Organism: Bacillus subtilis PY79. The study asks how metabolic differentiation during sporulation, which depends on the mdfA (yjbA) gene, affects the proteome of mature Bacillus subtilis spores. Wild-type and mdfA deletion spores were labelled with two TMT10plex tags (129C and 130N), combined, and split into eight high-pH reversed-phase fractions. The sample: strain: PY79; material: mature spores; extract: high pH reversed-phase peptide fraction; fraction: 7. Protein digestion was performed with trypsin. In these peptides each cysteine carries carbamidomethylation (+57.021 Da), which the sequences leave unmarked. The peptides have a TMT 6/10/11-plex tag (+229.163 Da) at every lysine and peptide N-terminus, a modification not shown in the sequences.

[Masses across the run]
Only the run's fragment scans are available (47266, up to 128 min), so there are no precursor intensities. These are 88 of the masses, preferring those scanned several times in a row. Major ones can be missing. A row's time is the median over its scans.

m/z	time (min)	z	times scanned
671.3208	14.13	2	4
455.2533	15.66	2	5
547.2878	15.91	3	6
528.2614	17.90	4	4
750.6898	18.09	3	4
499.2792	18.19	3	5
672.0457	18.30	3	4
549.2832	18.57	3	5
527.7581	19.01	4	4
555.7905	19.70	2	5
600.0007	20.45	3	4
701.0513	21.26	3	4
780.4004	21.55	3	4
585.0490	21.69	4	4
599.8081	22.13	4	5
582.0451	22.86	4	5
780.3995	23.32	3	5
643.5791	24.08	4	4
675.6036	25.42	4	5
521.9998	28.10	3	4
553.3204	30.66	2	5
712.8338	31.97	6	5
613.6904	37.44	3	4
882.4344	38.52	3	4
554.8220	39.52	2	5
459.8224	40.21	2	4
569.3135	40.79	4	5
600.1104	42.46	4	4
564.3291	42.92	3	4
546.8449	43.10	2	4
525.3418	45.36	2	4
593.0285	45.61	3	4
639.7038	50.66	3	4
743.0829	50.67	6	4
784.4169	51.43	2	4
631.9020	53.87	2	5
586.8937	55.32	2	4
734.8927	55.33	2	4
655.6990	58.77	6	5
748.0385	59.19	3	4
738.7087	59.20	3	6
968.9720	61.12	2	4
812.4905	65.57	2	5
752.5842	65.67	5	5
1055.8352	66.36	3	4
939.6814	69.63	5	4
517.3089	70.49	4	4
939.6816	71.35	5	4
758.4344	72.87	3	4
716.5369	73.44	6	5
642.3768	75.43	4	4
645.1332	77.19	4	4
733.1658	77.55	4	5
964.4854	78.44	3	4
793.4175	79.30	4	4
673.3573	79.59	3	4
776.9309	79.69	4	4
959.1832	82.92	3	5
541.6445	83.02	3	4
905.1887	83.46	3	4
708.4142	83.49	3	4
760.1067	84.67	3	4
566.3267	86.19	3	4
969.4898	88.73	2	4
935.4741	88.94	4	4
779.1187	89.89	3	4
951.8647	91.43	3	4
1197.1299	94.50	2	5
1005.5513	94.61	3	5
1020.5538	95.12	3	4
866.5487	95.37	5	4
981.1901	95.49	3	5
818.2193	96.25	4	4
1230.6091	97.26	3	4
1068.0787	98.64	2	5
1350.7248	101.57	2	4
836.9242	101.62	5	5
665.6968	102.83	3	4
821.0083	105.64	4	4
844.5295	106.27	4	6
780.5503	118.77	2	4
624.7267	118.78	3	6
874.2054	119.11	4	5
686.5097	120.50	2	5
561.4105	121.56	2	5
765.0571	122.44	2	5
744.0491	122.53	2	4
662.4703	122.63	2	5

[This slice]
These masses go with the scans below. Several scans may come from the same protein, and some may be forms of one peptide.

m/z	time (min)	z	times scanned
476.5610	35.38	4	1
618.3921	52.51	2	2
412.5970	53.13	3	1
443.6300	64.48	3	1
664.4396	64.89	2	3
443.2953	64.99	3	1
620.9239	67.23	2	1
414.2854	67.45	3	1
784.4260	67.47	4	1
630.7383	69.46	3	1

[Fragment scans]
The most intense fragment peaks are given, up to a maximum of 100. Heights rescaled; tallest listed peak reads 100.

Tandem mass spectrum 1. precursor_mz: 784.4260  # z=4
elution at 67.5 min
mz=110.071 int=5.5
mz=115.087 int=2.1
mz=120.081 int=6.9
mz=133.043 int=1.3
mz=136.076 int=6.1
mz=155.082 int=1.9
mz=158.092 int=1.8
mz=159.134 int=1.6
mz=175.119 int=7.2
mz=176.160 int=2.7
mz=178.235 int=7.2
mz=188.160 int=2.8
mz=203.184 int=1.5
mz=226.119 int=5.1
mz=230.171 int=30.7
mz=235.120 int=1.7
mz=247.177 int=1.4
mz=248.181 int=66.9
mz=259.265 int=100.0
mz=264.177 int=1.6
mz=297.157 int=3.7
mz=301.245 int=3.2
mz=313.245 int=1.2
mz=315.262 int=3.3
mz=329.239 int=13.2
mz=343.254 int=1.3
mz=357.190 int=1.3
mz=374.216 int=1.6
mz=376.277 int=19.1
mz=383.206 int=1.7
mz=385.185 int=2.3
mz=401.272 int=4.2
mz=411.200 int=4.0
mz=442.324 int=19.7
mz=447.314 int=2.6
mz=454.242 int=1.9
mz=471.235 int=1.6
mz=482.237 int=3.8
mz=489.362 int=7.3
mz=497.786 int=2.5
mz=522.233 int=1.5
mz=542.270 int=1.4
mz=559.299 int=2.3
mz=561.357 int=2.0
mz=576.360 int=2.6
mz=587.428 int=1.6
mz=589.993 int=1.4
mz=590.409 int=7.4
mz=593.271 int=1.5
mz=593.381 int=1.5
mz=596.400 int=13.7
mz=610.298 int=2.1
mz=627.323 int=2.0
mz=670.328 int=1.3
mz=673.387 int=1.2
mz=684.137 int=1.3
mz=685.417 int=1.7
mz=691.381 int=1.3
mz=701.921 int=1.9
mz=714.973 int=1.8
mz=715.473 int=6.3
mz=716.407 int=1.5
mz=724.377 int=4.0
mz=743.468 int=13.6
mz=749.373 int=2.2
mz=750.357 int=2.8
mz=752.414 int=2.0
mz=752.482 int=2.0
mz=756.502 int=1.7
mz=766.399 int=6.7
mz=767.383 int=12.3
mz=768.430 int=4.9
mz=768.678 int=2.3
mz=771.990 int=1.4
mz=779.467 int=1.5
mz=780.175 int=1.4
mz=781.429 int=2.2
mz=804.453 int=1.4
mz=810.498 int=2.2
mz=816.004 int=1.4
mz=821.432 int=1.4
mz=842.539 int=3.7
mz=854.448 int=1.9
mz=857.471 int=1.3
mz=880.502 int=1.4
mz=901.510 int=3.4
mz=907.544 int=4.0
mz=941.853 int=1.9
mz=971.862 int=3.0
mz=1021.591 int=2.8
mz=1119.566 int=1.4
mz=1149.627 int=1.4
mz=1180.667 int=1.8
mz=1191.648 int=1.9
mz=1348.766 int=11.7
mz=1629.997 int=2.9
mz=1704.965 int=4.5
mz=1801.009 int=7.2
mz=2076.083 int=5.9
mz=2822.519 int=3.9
First choice: no reliable match

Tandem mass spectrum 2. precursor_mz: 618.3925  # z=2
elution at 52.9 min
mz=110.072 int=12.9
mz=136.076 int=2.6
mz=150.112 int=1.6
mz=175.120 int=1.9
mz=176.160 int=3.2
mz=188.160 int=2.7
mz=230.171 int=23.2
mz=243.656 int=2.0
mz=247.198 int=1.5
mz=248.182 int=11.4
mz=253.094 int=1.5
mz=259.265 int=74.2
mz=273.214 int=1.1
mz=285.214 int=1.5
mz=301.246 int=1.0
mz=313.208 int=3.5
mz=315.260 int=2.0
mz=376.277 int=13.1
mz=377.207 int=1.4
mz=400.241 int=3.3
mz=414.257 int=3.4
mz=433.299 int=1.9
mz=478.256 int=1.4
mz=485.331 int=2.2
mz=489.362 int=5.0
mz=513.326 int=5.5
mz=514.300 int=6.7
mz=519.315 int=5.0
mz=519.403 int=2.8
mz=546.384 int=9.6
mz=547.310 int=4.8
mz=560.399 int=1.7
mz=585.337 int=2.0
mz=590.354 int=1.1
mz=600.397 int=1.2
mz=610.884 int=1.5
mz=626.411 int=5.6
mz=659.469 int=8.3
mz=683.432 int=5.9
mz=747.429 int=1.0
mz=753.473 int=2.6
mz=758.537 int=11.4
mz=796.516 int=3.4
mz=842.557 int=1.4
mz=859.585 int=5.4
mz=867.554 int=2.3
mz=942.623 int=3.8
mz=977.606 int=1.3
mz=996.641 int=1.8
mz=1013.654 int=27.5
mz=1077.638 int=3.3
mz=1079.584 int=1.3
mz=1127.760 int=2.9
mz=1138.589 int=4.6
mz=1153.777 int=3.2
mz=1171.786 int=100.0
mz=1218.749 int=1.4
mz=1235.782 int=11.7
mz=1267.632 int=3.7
First choice: M[+15.9949]TVLGIK [highly likely]
Assigned peaks:
ion	m/z
cleaved tag	230.171
y1	376.277
b1	377.207
b2-CH4SO	414.257
b2	478.256
y2	489.362
b3-CH4SO	513.326
y3	546.384
b4-CH4SO	626.411
y4	659.469
b5-CH4SO	683.432
b5	747.429
y5	758.537
b6-CH4SO	796.516
y6-NH3	842.557
y6	859.585
precursor	1235.782

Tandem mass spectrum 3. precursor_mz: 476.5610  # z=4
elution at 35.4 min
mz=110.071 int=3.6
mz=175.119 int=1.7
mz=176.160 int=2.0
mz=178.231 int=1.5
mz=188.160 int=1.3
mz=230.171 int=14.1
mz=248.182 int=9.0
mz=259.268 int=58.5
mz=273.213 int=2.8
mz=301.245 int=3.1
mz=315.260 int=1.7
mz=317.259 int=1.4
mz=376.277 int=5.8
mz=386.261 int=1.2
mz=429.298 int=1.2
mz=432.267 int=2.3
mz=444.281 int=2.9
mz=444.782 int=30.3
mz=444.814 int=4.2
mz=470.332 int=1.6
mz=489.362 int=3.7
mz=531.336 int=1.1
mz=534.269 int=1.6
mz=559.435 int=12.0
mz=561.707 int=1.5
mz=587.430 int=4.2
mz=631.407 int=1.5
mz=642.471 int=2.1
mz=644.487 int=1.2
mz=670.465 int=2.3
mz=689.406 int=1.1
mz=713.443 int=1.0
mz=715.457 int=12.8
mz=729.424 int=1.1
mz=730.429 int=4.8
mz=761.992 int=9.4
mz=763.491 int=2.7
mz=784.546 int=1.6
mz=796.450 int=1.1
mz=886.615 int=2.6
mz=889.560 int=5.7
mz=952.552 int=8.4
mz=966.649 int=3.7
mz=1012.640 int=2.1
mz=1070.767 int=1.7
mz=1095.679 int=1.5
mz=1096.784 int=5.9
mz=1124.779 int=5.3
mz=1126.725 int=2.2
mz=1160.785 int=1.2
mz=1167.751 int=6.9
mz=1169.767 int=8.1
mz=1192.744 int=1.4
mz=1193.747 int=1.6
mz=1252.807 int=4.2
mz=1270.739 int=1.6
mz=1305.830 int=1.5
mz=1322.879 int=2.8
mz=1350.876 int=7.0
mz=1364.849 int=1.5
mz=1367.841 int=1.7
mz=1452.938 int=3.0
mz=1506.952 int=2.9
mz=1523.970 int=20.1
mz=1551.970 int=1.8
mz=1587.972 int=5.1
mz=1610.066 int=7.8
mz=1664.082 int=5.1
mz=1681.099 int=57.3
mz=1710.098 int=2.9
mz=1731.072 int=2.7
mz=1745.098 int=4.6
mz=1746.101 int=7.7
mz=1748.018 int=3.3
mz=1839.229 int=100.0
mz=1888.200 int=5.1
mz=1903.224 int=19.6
First choice: KM[+15.9949]PKPEIK [highly likely]
Assigned peaks:
ion	m/z
cleaved tag	230.171
y1	376.277
y2	489.362
a1	559.435
b1	587.430
b2-CH4SO	670.465
y4	715.457
b4-CH4SO	1124.779
y6	1169.767
y7-CH4SO	1252.807
b6-CH4SO	1350.876
precursor	1903.224

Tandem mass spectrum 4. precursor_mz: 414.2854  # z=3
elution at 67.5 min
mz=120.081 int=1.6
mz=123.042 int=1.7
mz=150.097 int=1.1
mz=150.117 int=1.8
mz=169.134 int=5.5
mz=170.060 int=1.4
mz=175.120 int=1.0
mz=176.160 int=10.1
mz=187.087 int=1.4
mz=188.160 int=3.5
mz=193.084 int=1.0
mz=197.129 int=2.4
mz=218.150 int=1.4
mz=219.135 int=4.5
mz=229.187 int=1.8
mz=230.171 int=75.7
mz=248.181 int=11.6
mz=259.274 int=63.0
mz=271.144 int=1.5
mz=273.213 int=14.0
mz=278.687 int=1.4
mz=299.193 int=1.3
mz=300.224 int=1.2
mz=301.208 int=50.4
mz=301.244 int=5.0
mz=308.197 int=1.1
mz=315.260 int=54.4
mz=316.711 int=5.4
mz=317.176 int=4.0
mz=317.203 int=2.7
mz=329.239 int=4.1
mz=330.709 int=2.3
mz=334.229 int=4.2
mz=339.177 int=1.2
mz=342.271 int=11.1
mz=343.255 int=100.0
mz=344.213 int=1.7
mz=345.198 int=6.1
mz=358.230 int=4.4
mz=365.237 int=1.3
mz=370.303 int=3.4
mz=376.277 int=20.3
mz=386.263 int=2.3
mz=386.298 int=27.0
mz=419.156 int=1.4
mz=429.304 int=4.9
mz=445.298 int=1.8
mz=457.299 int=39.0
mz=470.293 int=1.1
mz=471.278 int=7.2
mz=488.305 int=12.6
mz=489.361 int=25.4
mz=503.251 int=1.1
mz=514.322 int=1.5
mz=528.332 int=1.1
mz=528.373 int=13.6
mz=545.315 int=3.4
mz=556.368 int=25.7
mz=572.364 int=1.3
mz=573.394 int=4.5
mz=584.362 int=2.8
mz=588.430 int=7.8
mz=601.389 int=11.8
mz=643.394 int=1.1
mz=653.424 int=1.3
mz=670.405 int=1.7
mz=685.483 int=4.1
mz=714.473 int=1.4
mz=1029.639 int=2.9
First choice: LNVPVIK [almost certain]
Assigned peaks:
ion	m/z
int(VP-CO)	169.134
int(VP)	197.129
cleaved tag	230.171
a1	315.260
b1	343.255
y1	376.277
a2	429.304
b2	457.299
y2	489.361
a3	528.373
b3	556.368
y3	588.430
b4	653.424
y4	685.483

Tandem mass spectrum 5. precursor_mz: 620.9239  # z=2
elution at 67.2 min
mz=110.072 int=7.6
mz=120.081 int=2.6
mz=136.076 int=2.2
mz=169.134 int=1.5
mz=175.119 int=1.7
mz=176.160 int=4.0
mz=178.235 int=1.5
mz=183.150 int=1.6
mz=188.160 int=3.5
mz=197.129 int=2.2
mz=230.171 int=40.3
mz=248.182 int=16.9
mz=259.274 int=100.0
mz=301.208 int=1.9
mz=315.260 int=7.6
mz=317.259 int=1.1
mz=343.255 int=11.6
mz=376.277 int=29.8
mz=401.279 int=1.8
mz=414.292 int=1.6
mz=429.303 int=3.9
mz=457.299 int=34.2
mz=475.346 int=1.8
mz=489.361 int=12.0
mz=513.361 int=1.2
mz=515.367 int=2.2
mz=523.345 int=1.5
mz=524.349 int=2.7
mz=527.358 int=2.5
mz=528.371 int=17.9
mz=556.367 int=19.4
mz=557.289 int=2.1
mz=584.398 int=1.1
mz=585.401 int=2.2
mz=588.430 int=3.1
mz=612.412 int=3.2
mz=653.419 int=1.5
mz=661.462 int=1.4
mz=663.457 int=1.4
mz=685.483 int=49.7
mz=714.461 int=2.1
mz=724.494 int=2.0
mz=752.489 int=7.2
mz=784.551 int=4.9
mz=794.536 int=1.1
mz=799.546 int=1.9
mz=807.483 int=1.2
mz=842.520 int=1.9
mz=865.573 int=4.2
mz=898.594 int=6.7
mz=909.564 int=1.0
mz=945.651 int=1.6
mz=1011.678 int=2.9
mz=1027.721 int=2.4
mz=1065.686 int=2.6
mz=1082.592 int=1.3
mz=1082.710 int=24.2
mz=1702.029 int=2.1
The same neutral mass as scan 4, at another charge and at about the same time. Shared peaks include that scan's b1, b2, b3, b4, y1, y2, y3 and y4.
First choice: LNVPVIK [almost certain]
Assigned peaks:
ion	m/z
int(VP-CO)	169.134
int(VP)	197.129
cleaved tag	230.171
a1	315.260
b1	343.255
y1	376.277
a2	429.303
b2	457.299
y2	489.361
a3	528.371
b3	556.367
y3	588.430
precursor-NH3^2	612.412
b4	653.419
y4	685.483
a5	724.494
b5	752.489
y5	784.551
b6	865.573
y6	898.594

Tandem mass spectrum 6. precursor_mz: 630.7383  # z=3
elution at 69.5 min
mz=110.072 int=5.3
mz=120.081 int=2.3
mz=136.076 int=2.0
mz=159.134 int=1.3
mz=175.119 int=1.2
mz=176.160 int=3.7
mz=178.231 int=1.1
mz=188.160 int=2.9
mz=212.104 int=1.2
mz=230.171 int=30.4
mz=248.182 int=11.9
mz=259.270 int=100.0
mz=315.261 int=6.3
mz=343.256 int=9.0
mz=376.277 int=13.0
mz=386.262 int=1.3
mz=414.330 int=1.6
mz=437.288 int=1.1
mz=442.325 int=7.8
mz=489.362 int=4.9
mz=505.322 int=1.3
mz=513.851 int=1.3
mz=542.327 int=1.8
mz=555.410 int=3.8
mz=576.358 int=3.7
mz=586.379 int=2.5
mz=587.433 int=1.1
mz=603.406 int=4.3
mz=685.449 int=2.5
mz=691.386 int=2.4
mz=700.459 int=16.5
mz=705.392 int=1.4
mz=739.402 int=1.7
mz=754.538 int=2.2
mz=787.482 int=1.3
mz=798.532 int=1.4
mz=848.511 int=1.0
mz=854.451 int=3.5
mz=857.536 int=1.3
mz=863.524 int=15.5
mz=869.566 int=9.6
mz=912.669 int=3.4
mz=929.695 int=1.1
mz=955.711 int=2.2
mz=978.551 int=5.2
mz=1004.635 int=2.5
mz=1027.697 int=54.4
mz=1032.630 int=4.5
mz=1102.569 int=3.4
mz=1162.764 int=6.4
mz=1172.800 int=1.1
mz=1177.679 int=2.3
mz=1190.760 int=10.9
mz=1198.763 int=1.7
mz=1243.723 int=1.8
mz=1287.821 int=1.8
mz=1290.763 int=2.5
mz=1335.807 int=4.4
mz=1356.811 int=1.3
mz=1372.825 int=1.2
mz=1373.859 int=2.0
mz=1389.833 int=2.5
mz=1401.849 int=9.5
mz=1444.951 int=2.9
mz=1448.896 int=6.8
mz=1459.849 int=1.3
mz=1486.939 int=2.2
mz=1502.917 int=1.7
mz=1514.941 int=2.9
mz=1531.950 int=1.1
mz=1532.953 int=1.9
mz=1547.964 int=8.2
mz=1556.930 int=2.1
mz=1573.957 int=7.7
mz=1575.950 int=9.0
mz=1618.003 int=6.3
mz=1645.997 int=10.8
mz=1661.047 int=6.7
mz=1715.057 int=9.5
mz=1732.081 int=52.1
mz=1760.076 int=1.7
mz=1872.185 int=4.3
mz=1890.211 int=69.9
First choice: LVLKDYPNLK [almost certain]
Assigned peaks:
ion	m/z
imm(Y)	136.076
cleaved tag	230.171
a1	315.261
b1	343.256
y1	376.277
a2	414.330
b2	442.325
y2	489.362
b3	555.410
y3-NH3	586.379
y3	603.406
int(VLKD)	685.449
y4	700.459
y5	863.524
b4	912.669
y6	978.551
b5	1027.697
a6	1162.764
b6	1190.760
b7	1287.821
y7	1335.807
a8	1373.859
b8	1401.849
y8	1448.896
a9	1486.939
b9	1514.941
y9	1547.964
precursor	1890.211

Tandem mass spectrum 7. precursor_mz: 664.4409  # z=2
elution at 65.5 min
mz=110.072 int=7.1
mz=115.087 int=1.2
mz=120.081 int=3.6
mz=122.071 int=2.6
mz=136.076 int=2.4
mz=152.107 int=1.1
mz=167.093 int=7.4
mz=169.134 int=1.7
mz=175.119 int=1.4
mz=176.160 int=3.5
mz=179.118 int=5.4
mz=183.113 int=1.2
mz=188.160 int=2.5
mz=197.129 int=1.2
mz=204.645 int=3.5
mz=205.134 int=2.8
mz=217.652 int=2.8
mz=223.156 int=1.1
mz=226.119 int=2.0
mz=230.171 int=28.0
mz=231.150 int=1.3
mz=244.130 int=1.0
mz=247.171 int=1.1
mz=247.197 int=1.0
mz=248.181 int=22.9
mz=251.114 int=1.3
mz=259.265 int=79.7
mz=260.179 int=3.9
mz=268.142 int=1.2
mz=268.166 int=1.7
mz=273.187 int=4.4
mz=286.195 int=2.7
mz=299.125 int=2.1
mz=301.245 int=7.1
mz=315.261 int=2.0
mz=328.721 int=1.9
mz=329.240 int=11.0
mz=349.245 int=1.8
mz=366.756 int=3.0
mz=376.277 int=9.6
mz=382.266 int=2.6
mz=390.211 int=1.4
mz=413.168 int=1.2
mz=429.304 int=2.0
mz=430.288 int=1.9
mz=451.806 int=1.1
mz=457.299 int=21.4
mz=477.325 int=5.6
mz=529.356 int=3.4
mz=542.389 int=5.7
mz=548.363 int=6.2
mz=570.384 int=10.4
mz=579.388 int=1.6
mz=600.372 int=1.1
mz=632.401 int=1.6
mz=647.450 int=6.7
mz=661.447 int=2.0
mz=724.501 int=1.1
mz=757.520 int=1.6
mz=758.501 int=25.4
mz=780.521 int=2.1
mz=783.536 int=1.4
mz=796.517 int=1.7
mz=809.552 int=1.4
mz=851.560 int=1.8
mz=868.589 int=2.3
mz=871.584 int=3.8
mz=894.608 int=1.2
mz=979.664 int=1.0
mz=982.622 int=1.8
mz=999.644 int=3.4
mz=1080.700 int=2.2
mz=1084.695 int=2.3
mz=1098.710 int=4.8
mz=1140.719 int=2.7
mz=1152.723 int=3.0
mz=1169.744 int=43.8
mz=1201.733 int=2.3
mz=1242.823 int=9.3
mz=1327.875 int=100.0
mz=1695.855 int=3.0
First choice: VQLPLATK [almost certain]
Assigned peaks:
ion	m/z
cleaved tag	230.171
a1	301.245
b1	329.240
y1	376.277
a2	429.304
b2	457.299
y2	477.325
a3	542.389
y3	548.363
b3	570.384
y4	661.447
y5	758.501
b5	780.521
b6	851.560
y6	871.584
y7-NH3	982.622
y7	999.644
precursor	1327.875

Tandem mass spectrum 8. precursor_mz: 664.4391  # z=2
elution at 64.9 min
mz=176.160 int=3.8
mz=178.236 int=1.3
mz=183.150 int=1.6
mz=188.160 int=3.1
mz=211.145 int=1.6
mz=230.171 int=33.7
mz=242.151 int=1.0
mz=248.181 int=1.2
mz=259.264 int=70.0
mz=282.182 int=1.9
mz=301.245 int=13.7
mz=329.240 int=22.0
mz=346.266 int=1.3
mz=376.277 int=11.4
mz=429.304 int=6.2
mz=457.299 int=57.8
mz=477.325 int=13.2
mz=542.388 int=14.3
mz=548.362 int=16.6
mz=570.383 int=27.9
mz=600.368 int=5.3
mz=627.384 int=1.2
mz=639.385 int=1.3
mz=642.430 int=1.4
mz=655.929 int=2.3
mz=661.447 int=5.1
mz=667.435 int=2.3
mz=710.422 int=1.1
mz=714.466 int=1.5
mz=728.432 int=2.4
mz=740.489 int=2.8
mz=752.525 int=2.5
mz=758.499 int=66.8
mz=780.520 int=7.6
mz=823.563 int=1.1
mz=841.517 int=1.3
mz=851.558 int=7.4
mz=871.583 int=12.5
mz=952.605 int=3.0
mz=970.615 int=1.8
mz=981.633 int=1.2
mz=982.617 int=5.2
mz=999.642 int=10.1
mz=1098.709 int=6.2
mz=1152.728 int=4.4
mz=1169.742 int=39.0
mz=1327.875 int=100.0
The same precursor as scan 7. Recurring here: scan 7's b6, y1, y2, y3, y4, y5, y6 and y7.
First choice: VQLPLATK [almost certain]
Assigned peaks:
ion	m/z
int(LP-CO)	183.150
int(LP)	211.145
cleaved tag	230.171
int(QL)	242.151
int(PLA)	282.182
a1	301.245
b1	329.240
y1	376.277
a2	429.304
b2	457.299
y2	477.325
a3	542.388
y3	548.362
b3	570.383
precursor-NH3^2	655.929
y4	661.447
b4	667.435
y5-H2O	740.489
a5	752.525
y5	758.499
b5	780.520
a6	823.563
b6	851.558
y6	871.583
b7	952.605
y7-H2O	981.633
y7-NH3	982.617
y7	999.642
precursor	1327.875

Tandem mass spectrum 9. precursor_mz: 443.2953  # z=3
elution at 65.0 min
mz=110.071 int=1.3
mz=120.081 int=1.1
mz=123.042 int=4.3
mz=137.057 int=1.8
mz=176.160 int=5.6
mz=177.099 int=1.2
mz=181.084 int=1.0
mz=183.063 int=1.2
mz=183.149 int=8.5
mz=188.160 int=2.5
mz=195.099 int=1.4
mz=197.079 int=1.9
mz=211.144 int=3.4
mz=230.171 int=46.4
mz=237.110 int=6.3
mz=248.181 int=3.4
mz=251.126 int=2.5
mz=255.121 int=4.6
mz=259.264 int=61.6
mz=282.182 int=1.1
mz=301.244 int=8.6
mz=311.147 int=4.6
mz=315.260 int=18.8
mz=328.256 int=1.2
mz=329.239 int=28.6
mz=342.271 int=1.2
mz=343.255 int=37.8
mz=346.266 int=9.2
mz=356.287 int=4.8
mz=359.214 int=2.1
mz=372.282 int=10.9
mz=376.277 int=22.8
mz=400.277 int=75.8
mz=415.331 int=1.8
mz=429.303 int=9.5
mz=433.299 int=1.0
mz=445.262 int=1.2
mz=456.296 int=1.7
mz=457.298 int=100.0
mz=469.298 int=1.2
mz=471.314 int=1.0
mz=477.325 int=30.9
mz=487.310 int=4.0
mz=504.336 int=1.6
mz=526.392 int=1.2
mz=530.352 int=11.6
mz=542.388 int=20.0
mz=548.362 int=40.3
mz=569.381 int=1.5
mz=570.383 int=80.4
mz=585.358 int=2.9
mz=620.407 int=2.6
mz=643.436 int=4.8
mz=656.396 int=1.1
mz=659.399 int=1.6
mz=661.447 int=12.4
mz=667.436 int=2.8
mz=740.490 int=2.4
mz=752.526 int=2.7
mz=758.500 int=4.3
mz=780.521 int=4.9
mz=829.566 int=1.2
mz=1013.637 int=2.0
The same neutral mass as scan 8, in a different charge state and at about the same time. Shared peaks include scan 8's b3, b4, b5, y1, y2, y3, y4 and y5.
First choice: VQLPLATK [almost certain]
Assigned peaks:
ion	m/z
int(LP-CO)	183.149
int(LP)	211.144
cleaved tag	230.171
int(PLA)	282.182
a1	301.244
b1	329.239
y1	376.277
a2	429.303
b2	457.298
y2	477.325
y3-H2O	530.352
a3	542.388
y3	548.362
b3	570.383
y4-H2O	643.436
y4	661.447
b4	667.436
y5-H2O	740.490
a5	752.526
y5	758.500
b5	780.521

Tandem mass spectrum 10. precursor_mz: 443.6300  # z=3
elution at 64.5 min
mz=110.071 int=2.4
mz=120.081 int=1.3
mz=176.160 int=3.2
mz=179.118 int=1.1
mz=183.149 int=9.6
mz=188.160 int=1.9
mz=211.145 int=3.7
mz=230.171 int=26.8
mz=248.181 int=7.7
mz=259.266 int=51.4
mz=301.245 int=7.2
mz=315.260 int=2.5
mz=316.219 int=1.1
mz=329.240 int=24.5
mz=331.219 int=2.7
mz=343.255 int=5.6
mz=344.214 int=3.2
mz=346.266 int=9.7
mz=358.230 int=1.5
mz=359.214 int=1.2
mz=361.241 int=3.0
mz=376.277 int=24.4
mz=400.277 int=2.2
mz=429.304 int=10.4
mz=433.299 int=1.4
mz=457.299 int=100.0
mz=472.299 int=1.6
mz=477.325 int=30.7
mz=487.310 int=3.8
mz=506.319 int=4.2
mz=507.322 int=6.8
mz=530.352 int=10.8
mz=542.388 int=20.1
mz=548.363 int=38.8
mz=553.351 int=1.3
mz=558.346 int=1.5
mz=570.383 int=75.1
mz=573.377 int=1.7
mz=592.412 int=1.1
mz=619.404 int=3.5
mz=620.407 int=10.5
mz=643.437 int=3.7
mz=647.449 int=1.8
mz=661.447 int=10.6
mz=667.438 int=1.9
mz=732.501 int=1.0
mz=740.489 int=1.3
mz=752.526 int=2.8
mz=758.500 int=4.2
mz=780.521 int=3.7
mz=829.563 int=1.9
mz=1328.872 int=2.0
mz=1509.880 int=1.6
First choice: VQLPLATK as its M+1 isotope [almost certain]
Assigned peaks:
ion	m/z
int(LP-CO)	183.149
int(LP)	211.145
cleaved tag	230.171
a1	301.245
b1	329.240
y1	376.277
a2	429.304
b2	457.299
y2	477.325
y3-H2O	530.352
a3	542.388
y3	548.363
b3-NH3	553.351
b3	570.383
y4-H2O	643.437
y4	661.447
b4	667.438
y5-H2O	740.489
a5	752.526
y5	758.500
b5	780.521

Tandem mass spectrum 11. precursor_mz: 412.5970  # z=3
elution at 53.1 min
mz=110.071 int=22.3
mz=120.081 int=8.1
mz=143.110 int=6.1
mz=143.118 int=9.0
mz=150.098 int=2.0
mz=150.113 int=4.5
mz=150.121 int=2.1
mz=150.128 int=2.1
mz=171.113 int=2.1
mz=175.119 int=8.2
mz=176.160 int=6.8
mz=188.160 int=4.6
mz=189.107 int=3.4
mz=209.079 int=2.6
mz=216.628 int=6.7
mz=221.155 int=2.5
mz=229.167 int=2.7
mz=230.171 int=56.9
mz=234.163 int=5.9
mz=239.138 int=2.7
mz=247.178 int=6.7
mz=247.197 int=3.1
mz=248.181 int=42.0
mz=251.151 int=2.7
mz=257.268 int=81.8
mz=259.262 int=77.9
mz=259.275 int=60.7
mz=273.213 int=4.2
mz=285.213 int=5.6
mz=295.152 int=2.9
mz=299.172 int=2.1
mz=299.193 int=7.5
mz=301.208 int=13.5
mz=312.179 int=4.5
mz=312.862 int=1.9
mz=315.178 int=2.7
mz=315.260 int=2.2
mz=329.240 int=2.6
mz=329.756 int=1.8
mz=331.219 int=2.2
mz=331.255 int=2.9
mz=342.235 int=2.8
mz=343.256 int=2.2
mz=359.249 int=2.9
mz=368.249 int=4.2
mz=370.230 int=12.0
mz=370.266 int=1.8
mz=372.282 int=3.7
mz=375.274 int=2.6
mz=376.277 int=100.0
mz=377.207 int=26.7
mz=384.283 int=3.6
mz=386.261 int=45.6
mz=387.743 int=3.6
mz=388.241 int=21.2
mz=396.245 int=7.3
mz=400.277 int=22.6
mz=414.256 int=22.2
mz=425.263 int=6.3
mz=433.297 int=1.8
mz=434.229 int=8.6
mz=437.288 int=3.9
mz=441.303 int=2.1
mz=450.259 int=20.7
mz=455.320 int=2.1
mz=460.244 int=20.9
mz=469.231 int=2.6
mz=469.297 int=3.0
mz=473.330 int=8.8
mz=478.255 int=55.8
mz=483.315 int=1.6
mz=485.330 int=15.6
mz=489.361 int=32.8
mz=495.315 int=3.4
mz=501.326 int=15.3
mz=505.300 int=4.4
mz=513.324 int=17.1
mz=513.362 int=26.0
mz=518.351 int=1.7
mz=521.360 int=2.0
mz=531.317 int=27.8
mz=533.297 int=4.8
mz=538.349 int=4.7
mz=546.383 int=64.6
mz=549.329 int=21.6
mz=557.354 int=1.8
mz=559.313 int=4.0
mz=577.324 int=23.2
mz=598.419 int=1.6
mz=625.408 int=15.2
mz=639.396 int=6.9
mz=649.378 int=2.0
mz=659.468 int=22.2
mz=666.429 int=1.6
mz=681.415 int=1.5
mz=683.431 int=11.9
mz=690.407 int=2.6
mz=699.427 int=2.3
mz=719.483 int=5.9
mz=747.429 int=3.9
Same neutral mass as scan 2, at another charge and at about the same time. The peaks in common include scan 2's b1, b2, b5, y1, y2, y3 and y4.
First choice: M[+15.9949]TVLGIK [almost certain]
Assigned peaks:
ion	m/z
cleaved tag	230.171
y1-NH3	359.249
y1	376.277
b1	377.207
b2-CH4SO	414.256
a2	450.259
b2-H2O	460.244
b2	478.255
y2	489.361
b3-CH4SO	513.324
y3	546.383
a3	549.329
b3-H2O	559.313
b3	577.324
y4	659.468
b5-CH4SO	683.431
b4	690.407
b5	747.429
Probably mixed in: ASLPTLLHR/3 at m/z 412.93, with y1 175.119, y2 312.179, b2 388.241, y3 425.263, b3 501.326, y4 538.349, y5 639.396, b5 699.427

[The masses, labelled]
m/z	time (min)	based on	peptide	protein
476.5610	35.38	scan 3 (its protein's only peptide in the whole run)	KM[+15.9949]PKPEIK	msmX (rests on one peptide)
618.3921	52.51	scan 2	M[+15.9949]TVLGIK	opuAB
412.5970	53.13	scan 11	M[+15.9949]TVLGIK	opuAB
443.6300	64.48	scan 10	VQLPLATK as its M+1 isotope	opuAB
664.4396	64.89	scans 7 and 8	VQLPLATK	opuAB
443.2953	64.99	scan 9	VQLPLATK	opuAB
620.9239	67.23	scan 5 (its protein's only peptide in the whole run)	LNVPVIK	yjiC (rests on one peptide)
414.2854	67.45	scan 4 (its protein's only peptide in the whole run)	LNVPVIK	yjiC (rests on one peptide)
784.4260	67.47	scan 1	unknown	-
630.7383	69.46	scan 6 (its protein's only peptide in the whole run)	LVLKDYPNLK	thiI (rests on one peptide)

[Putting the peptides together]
- Scans 2, 7, 8, 9, 10 and 11: 2 peptides of Glycine betaine transport system permease protein OpuAB (opuAB, P46921). These scans cover residues 170-176 and 200-207 of its 282 residues.